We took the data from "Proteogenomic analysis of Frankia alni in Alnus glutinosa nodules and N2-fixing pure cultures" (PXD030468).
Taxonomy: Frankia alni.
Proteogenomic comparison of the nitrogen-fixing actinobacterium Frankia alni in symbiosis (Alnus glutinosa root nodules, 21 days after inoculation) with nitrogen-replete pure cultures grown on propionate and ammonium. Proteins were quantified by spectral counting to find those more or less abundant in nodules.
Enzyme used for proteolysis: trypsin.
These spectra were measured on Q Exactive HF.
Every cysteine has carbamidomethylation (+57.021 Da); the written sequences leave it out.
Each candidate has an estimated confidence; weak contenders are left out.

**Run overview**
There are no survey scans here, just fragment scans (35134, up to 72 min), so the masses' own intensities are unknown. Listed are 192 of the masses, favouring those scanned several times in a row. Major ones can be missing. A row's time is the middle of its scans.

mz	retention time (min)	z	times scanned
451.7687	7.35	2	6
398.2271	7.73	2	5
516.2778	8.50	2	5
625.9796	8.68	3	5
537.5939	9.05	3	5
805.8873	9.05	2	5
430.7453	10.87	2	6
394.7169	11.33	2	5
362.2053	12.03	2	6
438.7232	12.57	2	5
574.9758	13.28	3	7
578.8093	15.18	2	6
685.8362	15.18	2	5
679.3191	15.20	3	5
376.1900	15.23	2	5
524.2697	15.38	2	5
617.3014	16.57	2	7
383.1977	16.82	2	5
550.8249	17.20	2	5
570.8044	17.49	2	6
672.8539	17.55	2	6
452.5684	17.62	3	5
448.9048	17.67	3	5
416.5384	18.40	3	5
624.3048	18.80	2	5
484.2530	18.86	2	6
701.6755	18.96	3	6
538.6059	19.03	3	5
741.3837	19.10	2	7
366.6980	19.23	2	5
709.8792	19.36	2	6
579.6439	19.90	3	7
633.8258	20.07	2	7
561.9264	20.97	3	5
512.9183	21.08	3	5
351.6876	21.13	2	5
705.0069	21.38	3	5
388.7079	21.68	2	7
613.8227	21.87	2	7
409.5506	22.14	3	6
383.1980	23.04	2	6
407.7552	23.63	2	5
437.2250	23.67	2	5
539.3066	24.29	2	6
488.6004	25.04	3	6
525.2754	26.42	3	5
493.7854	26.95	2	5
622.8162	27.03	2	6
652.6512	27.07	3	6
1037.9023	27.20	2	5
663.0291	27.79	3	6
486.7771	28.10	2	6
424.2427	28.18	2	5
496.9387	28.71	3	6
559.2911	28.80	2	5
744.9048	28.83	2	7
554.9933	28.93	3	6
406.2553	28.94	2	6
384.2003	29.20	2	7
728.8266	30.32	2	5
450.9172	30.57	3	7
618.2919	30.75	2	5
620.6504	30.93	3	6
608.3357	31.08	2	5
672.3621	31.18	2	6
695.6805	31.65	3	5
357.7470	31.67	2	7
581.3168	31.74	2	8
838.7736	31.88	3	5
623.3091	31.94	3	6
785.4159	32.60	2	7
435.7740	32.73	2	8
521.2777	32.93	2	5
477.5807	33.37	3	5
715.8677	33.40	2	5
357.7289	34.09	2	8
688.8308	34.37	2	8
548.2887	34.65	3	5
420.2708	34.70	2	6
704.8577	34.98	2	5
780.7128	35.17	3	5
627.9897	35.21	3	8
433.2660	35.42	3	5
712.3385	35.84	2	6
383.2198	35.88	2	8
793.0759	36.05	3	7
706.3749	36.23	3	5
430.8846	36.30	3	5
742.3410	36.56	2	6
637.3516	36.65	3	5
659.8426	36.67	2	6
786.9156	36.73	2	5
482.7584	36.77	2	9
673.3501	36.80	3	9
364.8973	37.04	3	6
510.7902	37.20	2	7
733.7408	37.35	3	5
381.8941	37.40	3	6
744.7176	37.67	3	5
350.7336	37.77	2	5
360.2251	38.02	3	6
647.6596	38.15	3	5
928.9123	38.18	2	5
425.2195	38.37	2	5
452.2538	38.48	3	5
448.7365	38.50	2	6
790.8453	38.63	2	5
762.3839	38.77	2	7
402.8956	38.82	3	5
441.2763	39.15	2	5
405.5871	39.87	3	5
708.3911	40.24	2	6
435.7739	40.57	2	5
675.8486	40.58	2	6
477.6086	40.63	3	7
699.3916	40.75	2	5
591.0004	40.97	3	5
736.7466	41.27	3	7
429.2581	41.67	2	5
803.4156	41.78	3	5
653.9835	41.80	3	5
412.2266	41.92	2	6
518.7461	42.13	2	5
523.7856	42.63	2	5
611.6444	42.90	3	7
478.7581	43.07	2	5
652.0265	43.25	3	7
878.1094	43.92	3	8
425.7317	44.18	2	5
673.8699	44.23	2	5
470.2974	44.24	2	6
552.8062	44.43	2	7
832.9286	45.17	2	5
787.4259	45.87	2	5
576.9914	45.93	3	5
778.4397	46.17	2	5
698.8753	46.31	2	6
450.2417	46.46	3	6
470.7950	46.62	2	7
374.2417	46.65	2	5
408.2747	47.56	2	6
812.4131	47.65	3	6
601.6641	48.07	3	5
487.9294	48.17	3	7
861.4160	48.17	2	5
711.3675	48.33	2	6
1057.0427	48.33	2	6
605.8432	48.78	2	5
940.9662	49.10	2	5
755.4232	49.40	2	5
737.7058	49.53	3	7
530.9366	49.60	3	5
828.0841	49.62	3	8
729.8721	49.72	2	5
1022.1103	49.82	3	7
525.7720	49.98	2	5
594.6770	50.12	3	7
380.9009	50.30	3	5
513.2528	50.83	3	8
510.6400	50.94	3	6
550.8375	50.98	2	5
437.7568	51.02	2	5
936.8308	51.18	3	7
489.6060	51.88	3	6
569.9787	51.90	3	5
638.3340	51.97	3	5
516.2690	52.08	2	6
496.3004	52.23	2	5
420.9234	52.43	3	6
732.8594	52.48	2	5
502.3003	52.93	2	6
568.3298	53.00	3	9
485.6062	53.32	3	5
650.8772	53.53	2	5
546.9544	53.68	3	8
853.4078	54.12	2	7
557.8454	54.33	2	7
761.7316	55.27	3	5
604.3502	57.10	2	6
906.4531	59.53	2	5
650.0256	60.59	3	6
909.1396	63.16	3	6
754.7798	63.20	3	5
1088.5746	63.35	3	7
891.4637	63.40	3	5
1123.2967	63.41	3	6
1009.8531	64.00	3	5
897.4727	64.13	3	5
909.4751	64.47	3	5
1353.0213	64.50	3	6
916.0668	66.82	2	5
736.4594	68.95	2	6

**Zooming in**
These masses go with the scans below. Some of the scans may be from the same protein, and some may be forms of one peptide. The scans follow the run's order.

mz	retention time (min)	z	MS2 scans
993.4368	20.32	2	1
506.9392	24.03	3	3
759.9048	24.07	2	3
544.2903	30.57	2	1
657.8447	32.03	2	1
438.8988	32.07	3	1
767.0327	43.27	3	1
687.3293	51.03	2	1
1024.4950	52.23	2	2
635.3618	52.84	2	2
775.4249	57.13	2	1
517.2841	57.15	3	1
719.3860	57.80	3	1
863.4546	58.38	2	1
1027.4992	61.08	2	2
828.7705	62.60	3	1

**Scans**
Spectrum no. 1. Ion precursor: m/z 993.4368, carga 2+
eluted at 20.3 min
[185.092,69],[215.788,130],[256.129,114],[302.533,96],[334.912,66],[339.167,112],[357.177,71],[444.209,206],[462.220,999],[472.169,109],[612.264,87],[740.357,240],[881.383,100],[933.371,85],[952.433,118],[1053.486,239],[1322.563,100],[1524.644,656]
Candidate peptides:
1. SPGGPTDKPDTPGDSDPGTTS, probability 90%
Protein: Hydrolase (FRAAL6032, Q0RD18)
Fragment assignments: 462.22 y5; 1524.64 b16; 740.36 b8; 1053.49 b11; 444.21 y5-H2O; 952.43 b10; 256.13 internal GPT; 472.17 internal PGDSD; 1322.56 b14; 881.38 b19-H2O++; 612.26 b7; 933.37 y10; 357.18 internal PGTT; 185.09 b2

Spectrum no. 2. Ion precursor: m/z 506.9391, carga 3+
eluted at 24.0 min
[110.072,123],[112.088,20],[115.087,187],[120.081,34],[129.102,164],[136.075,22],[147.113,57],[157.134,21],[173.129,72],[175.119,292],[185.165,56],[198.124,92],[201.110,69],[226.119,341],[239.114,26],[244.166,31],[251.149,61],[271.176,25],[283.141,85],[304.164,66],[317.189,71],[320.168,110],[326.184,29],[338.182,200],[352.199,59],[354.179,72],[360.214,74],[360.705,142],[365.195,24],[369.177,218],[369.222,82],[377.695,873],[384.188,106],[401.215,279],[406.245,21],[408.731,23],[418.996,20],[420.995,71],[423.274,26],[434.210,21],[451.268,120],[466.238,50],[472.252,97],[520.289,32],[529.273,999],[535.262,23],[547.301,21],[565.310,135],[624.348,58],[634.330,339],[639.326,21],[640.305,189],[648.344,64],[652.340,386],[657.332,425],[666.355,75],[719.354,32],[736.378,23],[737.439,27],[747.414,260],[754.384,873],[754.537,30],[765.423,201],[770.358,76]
Candidate peptides:
1. VTHLNSLPQGAPER, probability 99%
Protein: Succinate dehydrogenase iron-sulfur protein (sdhB, Q0RE26)
Fragment assignments: 529.27 y5; 377.70 y7++; 754.38 y7; 657.33 y6; 652.34 b6; 226.12 internal PQ; 634.33 b6-H2O; 175.12 y1; 401.22 y3; 747.41 b7-H2O; 369.18 y7-NH3++; 765.42 b7; 338.18 b3; 640.31 y6-NH3; 565.31 b5; 110.07 imm H; 451.27 b4; 320.17 b3-H2O; 384.19 y3-NH3; 472.25 y4; 198.12 internal PQ-CO; 283.14 internal PQG; 354.18 internal PQGA; 173.13 a2; 201.11 y3++; 304.16 y2; 251.15 internal HL; 352.20 internal THL; 624.35 a6; 466.24 internal THLN; 423.27 a4; 239.11 internal TH; 365.20 internal HLN; 736.38 y7-H2O; 547.30 b5-H2O; 639.33 y6-H2O; 112.09 imm R-NH3

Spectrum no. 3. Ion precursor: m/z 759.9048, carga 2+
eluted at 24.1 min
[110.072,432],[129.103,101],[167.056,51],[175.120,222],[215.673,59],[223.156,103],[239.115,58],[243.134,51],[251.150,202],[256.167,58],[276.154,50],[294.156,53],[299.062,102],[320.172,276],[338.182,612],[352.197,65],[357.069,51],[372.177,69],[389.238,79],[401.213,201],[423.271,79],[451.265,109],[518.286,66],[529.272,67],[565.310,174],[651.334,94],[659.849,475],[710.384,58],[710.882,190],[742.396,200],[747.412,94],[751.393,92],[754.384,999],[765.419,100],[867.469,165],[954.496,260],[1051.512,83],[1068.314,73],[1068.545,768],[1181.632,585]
The same neutral mass as scan 2, at another charge and at about the same time. The peaks in common include that scan's b3, b4, b5, b7, y1, y3, y5 and y7.
Candidate peptides:
1. VTHLNSLPQGAPER, probability 99%
Protein: Succinate dehydrogenase iron-sulfur protein (sdhB, Q0RE26)
Fragment assignments: 754.38 y7; 1068.55 y10; 338.18 b3; 1181.63 y11; 659.85 y12++; 110.07 imm H; 320.17 b3-H2O; 954.50 y9; 175.12 y1; 251.15 internal HL; 401.21 y3; 565.31 b5; 867.47 y8; 451.27 b4; 223.16 internal HL-CO; 765.42 b7; 651.33 y12-NH3++; 747.41 b7-H2O; 751.39 precursor-NH3++; 1051.51 y10-NH3; 423.27 a4; 529.27 y5; 352.20 internal THL; 239.12 internal TH; 710.38 y13++

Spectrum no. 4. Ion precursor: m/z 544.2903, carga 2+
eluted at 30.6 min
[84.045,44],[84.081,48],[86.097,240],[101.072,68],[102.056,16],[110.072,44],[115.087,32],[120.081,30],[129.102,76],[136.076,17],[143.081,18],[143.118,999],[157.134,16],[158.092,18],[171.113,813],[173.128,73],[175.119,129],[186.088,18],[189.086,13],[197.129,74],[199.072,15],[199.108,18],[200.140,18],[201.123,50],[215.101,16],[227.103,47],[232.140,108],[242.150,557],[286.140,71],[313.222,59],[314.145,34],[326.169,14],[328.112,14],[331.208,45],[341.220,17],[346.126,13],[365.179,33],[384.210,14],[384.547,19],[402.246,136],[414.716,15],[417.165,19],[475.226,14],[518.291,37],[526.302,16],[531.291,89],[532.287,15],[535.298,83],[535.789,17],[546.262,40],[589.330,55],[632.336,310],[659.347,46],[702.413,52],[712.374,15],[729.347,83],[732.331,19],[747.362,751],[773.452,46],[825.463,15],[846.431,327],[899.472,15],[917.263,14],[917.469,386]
Candidate peptides:
1. GIAVDTEAVGR, probability 99%
Protein: Hydrolase (FRAAL6032, Q0RD18)
Fragment assignments: 143.12 a2; 171.11 b2; 747.36 y7; 242.15 b3; 917.47 y9; 846.43 y8; 632.34 y6; 86.10 imm L/I; 402.25 y4; 175.12 y1; 232.14 y2; 531.29 y5; 729.35 y7-H2O; 286.14 internal AVD; 313.22 a4; 331.21 y3; 84.05 imm E-H2O; 365.18 y7-H2O++; 417.17 internal DTEA; 158.09 y1-NH3; 341.22 b4; 215.10 internal VD; 102.06 imm E; 414.72 y8-H2O++; 328.11 internal DTE-H2O; 346.13 internal DTE

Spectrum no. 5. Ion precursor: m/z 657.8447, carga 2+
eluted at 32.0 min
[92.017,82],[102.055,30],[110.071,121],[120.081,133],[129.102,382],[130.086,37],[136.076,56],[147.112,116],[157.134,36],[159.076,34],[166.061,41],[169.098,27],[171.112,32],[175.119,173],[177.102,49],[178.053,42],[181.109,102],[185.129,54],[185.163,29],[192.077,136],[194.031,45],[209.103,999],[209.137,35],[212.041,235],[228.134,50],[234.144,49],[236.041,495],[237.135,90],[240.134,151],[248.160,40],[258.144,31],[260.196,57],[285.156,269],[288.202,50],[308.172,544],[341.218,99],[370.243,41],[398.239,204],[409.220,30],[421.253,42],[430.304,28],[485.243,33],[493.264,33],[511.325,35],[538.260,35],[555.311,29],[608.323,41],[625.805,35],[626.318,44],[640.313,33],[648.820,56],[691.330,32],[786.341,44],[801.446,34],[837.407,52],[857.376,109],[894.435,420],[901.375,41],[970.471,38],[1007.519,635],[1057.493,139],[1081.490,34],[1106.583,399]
Candidate peptides:
1. AHVLGAVEEYAR, probability 99%
Protein: Hydrolase (FRAAL6032, Q0RD18)
Fragment assignments: 209.10 b2; 1007.52 y9; 308.17 b3; 894.44 y8; 1106.58 y10; 175.12 y1; 110.07 imm H; 181.11 a2; 341.22 internal VLGA; 237.14 internal HV; 136.08 imm Y; 837.41 y7; 228.13 internal GAV; 421.25 b4; 209.14 internal HV-CO; 538.26 y4; 171.11 internal LG; 102.06 imm E; 409.22 y3

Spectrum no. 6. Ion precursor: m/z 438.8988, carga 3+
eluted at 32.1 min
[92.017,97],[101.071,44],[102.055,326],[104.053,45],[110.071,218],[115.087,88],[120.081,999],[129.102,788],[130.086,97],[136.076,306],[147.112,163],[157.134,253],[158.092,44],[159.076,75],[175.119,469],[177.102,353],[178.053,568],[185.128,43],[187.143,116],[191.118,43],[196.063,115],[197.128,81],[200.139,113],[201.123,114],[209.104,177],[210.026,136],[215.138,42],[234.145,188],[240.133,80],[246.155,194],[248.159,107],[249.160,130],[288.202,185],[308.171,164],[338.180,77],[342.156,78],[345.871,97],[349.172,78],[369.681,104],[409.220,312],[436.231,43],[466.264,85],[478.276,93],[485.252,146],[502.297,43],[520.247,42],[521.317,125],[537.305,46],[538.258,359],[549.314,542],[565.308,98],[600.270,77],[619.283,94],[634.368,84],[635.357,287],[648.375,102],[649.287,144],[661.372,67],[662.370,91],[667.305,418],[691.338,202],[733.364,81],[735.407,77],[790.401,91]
The same neutral mass as scan 5, in a different charge state and at about the same time. Recurring here: scan 5's b2, b3, y1, y3 and y4.
Candidate peptides:
1. AHVLGAVEEYAR, probability 99%
Protein: Hydrolase (FRAAL6032, Q0RD18)
Fragment assignments: 549.31 b6; 175.12 y1; 667.31 y5; 538.26 y4; 102.06 imm E; 409.22 y3; 136.08 imm Y; 110.07 imm H; 246.16 y2; 209.10 b2; 308.17 b3; 649.29 y5-H2O; 521.32 a6; 648.38 b7; 478.28 b5; 158.09 y1-NH3; 520.25 y4-H2O

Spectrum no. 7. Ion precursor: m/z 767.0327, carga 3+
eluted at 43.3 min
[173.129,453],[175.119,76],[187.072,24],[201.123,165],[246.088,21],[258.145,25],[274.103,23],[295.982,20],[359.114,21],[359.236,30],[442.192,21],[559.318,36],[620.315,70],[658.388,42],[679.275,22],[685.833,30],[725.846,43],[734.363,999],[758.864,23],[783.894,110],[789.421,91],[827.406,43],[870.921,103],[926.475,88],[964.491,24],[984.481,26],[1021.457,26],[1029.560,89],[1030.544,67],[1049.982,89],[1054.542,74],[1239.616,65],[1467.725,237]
Candidate peptides:
1. SLGDGESSVPMGQQHMVAEALR, probability 99%
Protein: Hydrolase (FRAAL6032, Q0RD18)
Fragment assignments: 734.36 y13++; 173.13 a2; 1467.73 y13; 201.12 b2; 783.89 y14++; 870.92 y16++; 789.42 y7; 1049.98 y20++; 926.48 y8; 175.12 y1; 1054.54 y9; 620.32 y11++; 1239.62 y11; 725.85 y13-NH3++; 827.41 y15++; 658.39 y6; 559.32 y5; 685.83 y12++; 359.24 y3; 1021.46 y19++; 258.15 b3; 187.07 internal GE; 274.10 internal GES

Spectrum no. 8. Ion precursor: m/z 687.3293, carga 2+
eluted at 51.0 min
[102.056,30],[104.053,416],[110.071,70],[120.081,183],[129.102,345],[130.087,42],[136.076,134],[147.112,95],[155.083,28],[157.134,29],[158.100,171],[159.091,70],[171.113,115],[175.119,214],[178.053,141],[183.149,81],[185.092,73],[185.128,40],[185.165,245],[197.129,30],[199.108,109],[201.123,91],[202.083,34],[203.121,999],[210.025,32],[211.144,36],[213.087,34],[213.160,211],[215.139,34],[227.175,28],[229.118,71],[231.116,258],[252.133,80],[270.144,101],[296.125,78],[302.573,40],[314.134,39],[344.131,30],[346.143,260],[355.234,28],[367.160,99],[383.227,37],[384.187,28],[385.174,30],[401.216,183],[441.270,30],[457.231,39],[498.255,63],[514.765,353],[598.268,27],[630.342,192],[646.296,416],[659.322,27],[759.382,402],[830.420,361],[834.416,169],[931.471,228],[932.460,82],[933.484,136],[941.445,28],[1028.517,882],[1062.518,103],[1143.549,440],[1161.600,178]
Candidate peptides:
1. MVDPTALMNPER, probability 99%
Protein: Hydrolase (FRAAL6032, Q0RD18)
Fragment assignments: 203.12 a2; 1028.52 y9; 1143.55 y10; 646.30 y5; 104.05 imm M; 759.38 y6; 830.42 y7; 514.77 y9++; 346.14 b3; 231.12 b2; 931.47 y8; 175.12 y1; 401.22 y3; 171.11 internal PT-CO; 199.11 internal PT; 270.14 internal PTA; 252.13 internal PTA-H2O; 296.13 internal DPT-H2O; 185.09 internal DP-CO; 185.13 internal AL; 314.13 internal DPT; 457.23 y8-H2O++; 383.23 internal PTAL; 213.09 internal DP; 385.17 internal DPTA; 102.06 imm E; 157.13 internal AL-CO; 384.19 y3-NH3

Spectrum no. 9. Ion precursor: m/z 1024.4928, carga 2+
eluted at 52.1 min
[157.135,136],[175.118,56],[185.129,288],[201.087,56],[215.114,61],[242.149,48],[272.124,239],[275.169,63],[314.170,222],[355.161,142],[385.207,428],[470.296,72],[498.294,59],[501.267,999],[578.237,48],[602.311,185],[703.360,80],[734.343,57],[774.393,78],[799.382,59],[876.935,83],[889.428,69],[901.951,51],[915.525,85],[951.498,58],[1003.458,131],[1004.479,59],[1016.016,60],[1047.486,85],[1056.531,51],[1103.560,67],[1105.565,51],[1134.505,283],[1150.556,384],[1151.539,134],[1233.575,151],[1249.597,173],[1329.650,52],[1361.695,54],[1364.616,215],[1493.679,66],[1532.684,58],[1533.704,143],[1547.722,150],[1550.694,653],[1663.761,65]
Candidate peptides:
1. LAEALGEDVFNDATTPEQK, probability 99%
Protein: Hydrolase (FRAAL6032, Q0RD18)
Fragment assignments: 501.27 y4; 1550.69 y14; 385.21 b4; 1150.56 y10; 185.13 b2; 272.12 internal AEA; 314.17 b3; 1364.62 y12; 602.31 y5; 1249.60 y11; 1547.72 b15; 355.16 internal PEQ; 157.14 a2; 1003.46 y9; 703.36 y6; 774.39 y7; 470.30 a5; 889.43 y8; 1493.68 y13; 1663.76 y15; 275.17 y2; 799.38 b8; 498.29 b5; 1532.68 y14-H2O; 201.09 internal AE; 242.15 internal ALG

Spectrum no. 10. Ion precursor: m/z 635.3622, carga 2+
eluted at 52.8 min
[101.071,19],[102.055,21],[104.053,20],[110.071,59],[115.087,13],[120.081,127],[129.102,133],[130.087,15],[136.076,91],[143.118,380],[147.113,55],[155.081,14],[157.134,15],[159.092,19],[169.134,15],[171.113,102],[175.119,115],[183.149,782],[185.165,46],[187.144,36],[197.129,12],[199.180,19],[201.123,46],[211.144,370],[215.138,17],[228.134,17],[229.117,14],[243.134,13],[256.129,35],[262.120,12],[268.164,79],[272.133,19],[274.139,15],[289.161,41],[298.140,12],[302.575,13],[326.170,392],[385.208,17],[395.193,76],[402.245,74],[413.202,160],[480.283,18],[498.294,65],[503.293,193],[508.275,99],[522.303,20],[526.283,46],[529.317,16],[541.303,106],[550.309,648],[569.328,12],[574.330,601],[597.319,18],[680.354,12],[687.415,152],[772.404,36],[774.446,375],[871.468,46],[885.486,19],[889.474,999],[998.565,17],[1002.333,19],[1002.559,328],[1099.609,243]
Candidate peptides:
1. GIPLDSIATLNR, probability 99%
Protein: Succinate dehydrogenase iron-sulfur protein (sdhB, Q0RE26)
Fragment assignments: 889.47 y8; 183.15 internal IP-CO; 550.31 y10++; 574.33 y5; 326.17 internal PLD; 143.12 a2; 774.45 y7; 211.14 internal IP; 1002.56 y9; 1099.61 y10; 503.29 y4; 413.20 internal PLDS; 687.42 y6; 175.12 y1; 541.30 y10-H2O++; 171.11 b2; 268.16 b3; 402.25 y3; 201.12 internal SI; 526.28 internal PLDSI; 871.47 y8-H2O; 289.16 y2; 187.14 internal TL-CO; 272.13 y2-NH3; 228.13 internal LN; 215.14 internal TL; 229.12 internal LD; 197.13 internal TL-H2O
Probably co-isolated: SSVLLDQPWVK, charge 2, m/z 636.35; its peaks: 147.11 y1; 274.14 b3; 529.32 y4; 885.49 y7; 998.57 y8

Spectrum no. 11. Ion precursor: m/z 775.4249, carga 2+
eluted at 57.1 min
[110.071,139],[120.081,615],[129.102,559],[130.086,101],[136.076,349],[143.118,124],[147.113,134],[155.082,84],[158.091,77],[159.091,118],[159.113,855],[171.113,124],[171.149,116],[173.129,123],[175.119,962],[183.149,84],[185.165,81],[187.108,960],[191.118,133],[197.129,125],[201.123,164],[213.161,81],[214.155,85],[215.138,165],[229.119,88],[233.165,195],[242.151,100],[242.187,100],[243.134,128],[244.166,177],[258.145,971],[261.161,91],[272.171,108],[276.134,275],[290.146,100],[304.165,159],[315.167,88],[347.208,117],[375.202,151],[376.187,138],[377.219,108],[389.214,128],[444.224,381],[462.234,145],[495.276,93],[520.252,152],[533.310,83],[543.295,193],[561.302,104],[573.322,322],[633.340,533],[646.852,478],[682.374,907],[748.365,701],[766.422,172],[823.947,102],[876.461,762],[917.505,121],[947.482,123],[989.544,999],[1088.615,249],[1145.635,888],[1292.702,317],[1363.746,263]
Candidate peptides:
1. SVAFGVLKDLMVDR, probability 99%
Protein: Succinate dehydrogenase iron-sulfur protein (sdhB, Q0RE26)
Fragment assignments: 989.54 y8; 258.15 b3; 175.12 y1; 187.11 b2; 682.37 y12++; 1145.64 y10; 159.11 a2; 876.46 y7; 748.37 y6; 120.08 imm F; 633.34 y5; 646.85 y11++; 444.22 b5-H2O; 573.32 y10++; 1292.70 y11; 276.13 internal AFG; 1363.75 y12; 1088.62 y9; 543.30 b6-H2O; 766.42 precursor-H2O++; 201.12 internal DL-CO; 304.17 internal FGV; 520.25 y4; 375.20 internal VAFG; 462.23 b5; 389.21 y3; 171.11 internal VA; 143.12 internal VA-CO; 917.51 b9; 561.30 b6; 242.19 internal LK; 290.15 y2; 495.28 y8++; 229.12 internal DL; 533.31 a6; 213.16 internal VL; 185.17 internal VL-CO; 158.09 y1-NH3

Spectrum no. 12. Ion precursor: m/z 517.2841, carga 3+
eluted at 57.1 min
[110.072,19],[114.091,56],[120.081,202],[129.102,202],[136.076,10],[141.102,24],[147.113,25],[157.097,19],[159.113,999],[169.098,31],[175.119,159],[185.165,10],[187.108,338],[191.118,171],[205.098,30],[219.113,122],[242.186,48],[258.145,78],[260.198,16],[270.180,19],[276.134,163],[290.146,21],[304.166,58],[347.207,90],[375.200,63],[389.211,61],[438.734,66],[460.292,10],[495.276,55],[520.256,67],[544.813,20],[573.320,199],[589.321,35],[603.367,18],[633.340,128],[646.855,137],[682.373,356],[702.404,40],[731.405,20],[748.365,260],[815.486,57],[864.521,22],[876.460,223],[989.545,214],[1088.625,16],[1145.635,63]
The same neutral mass as scan 11, in a different charge state and at about the same time. Shared peaks include that scan's y6, y7, y8, y8++, y10, y10++, y11++ and y12++.
Candidate peptides:
1. SVAFGVLKDLMVDR, probability 99%
Protein: Succinate dehydrogenase iron-sulfur protein (sdhB, Q0RE26)
Fragment assignments: 159.11 a2; 682.37 y12++; 187.11 b2; 748.37 y6; 876.46 y7; 989.55 y8; 120.08 imm F; 129.10 internal GV-CO; 573.32 y10++; 191.12 internal AF-CO; 276.13 internal AFG; 175.12 y1; 646.86 y11++; 633.34 y5; 219.11 internal AF; 258.15 b3; 520.26 y4; 438.73 y7++; 1145.64 y10; 375.20 internal VAFG; 389.21 y3; 304.17 internal FGV; 495.28 y8++; 242.19 internal LK; 169.10 b2-H2O; 205.10 internal FG; 290.15 y2; 544.81 y9++; 270.18 internal GVL; 157.10 internal GV

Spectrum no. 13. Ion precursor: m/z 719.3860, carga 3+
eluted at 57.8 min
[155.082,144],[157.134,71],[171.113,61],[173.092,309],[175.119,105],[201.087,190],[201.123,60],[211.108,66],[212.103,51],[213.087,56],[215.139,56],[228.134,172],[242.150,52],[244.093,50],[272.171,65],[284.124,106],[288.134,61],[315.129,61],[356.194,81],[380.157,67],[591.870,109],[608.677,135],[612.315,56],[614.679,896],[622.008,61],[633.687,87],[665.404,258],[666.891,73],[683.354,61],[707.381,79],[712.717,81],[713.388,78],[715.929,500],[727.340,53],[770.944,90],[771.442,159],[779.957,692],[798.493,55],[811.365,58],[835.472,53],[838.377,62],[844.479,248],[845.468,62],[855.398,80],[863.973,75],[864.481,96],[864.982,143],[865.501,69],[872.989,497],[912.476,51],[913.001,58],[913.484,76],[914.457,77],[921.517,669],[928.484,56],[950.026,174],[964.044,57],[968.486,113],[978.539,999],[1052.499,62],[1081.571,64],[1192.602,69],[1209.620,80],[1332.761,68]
Candidate peptides:
1. AEGGPGEQTFATLVGLSLRPR, probability 99%
Protein: Hydrolase (FRAAL6032, Q0RD18)
Fragment assignments: 978.54 y19++; 779.96 y14++; 921.52 y17++; 715.93 y13++; 872.99 y16++; 173.09 a2; 665.40 y12++; 844.48 y15++; 201.09 b2; 950.03 y18++; 771.44 y14-NH3++; 155.08 internal GP; 864.98 y16-NH3++ 13C; 591.87 y11++; 284.12 internal PGE; 175.12 y1; 864.48 y16-NH3++; 633.69 y18+++; 713.39 precursor-H2O+++; 272.17 y2; 315.13 b4; 171.11 internal GL; 201.12 internal LS; 913.00 y17-NH3++; 215.14 internal TL; 798.49 y7; 835.47 y15-H2O++; 212.10 internal GGP; 244.09 internal EGG

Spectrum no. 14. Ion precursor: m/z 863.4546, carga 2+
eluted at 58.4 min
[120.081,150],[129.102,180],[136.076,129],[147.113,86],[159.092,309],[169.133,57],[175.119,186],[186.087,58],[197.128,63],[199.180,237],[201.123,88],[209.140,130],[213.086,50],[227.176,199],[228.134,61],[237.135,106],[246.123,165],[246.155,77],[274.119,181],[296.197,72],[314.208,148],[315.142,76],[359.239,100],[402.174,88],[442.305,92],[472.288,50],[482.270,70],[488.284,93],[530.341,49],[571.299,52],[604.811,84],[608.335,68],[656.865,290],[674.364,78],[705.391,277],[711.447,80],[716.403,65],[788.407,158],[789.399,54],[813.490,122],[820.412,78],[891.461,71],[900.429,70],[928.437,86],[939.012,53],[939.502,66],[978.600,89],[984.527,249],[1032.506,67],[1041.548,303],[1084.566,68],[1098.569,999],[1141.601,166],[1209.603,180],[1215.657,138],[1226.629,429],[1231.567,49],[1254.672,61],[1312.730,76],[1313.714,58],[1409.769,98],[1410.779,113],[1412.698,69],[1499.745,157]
Candidate peptides:
1. LLSWQGGPVNWELAR, probability 99%
Protein: Hydrolase (FRAAL6032, Q0RD18)
Fragment assignments: 1098.57 y10; 1226.63 y11; 159.09 imm W; 1041.55 y9; 984.53 y8; 199.18 a2; 227.18 b2; 175.12 y1; 274.12 internal SW; 1209.60 y11-NH3; 246.12 internal SW-CO; 788.41 y6; 1499.75 y13; 314.21 b3; 359.24 y3; 488.28 y4; 201.12 internal LS; 402.17 internal SWQ; 604.81 y11-H2O++; 674.36 y5; 246.16 y2; 296.20 b3-H2O; 1412.70 y12; 197.13 internal PV; 186.09 internal QG; 169.13 internal PV-CO

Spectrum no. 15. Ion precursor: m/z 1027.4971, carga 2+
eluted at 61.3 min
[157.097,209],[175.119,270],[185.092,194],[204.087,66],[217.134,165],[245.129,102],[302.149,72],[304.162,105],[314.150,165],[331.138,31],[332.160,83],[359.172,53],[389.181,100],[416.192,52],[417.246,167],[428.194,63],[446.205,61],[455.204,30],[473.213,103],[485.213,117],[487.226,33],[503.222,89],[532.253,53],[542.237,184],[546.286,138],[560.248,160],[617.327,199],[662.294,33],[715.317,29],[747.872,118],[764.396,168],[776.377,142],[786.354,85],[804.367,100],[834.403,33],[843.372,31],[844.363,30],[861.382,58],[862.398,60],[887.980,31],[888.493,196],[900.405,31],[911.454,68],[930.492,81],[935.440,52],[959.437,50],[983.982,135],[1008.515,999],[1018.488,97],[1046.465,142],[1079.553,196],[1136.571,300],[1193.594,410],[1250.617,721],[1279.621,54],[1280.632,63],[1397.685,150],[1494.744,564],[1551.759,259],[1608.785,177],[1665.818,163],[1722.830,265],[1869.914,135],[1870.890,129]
Candidate peptides:
1. SPFGGGGPFGGGAPFFAELER, probability 99%
Protein: Hydrolase (FRAAL6032, Q0RD18)
Fragment assignments: 1008.52 y8; 1250.62 y12; 1494.74 y14; 1193.59 y11; 1136.57 y10; 175.12 y1; 1722.83 y18; 1551.76 y15; 157.10 a2; 617.33 y5; 1079.55 y9; 185.09 b2; 542.24 b7-H2O; 1608.79 y16; 764.40 y6; 417.25 y3; 217.13 internal PF-CO; 314.15 b3-H2O; 1665.82 y17; 560.25 b7; 1397.69 y13; 1046.47 b13; 776.38 y15++; 546.29 y4; 983.98 y20++; 1869.91 y19; 747.87 y14++; 485.21 b6-H2O; 304.16 y2; 473.21 internal PFGGGG; 245.13 internal PF; 804.37 b9; 389.18 b4; 1018.49 precursor-H2O++; 503.22 b6; 786.35 b9-H2O; 332.16 b3; 302.15 internal PFG; 911.45 y7; 428.19 b5-H2O; 446.21 b5; 861.38 b10; 359.17 internal PFGG; 532.25 a7; 416.19 internal PFGGG; 935.44 y19++; 487.23 internal PFGGGA; 843.37 b10-H2O; 900.41 b11-H2O

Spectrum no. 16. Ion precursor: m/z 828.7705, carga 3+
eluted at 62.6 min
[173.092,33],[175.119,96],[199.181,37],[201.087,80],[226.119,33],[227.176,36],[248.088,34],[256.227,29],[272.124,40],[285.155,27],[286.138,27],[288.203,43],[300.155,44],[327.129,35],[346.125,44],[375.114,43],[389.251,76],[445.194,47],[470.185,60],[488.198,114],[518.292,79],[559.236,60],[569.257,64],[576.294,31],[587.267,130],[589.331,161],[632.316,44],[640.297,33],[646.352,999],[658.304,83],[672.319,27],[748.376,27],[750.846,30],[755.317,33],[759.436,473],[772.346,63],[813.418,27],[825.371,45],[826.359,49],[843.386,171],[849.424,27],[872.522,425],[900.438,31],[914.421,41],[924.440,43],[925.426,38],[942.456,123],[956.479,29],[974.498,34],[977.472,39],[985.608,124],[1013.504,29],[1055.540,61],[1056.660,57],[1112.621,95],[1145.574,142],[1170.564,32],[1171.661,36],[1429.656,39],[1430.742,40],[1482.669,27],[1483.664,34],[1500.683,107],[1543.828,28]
Candidate peptides:
1. IADVWLDPLTTLPAGATTAGAWSR isolated at M+1, probability 75%
Protein: Hydrolase (FRAAL6032, Q0RD18), if the peptide is right
Fragment assignments: 1145.57 y12; 175.12 y1; 300.16 b3; 977.47 y10; 576.29 y5; 813.42 b7; 849.42 y8; 748.38 y7

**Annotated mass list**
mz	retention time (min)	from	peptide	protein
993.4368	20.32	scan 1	SPGGPTDKPDTPGDSDPGTTS	Hydrolase (Q0RD18)
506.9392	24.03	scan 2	VTHLNSLPQGAPER	sdhB
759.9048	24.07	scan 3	VTHLNSLPQGAPER	sdhB
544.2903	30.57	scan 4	GIAVDTEAVGR	Hydrolase (Q0RD18)
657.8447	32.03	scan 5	AHVLGAVEEYAR	Hydrolase (Q0RD18)
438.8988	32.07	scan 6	AHVLGAVEEYAR	Hydrolase (Q0RD18)
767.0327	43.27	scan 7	SLGDGESSVPMGQQHMVAEALR	Hydrolase (Q0RD18)
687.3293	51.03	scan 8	MVDPTALMNPER	Hydrolase (Q0RD18)
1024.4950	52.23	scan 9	LAEALGEDVFNDATTPEQK	Hydrolase (Q0RD18)
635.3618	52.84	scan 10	GIPLDSIATLNR	sdhB
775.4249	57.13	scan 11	SVAFGVLKDLMVDR	sdhB
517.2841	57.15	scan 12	SVAFGVLKDLMVDR	sdhB
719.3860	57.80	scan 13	AEGGPGEQTFATLVGLSLRPR	Hydrolase (Q0RD18)
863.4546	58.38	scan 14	LLSWQGGPVNWELAR	Hydrolase (Q0RD18)
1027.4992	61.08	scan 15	SPFGGGGPFGGGAPFFAELER	Hydrolase (Q0RD18)
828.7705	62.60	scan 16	IADVWLDPLTTLPAGATTAGAWSR isolated at M+1 (uncertain)	Hydrolase (Q0RD18), if the peptide is right

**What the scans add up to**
- Scans 1, 4, 5, 6, 7, 8, 9, 13, 14 and 15: 9 peptides of Hydrolase (FRAAL6032, Q0RD18). These scans cover residues 21-56, 62-83, 262-284, 288-318, 362-382 and 456-476 of its 476 residues. Scan 16 may belong here too.
- Scans 2, 3, 10, 11 and 12: 3 peptides of Succinate dehydrogenase iron-sulfur protein (sdhB, Q0RE26). These scans cover residues 104-117, 182-195 and 227-238 of its 248 residues.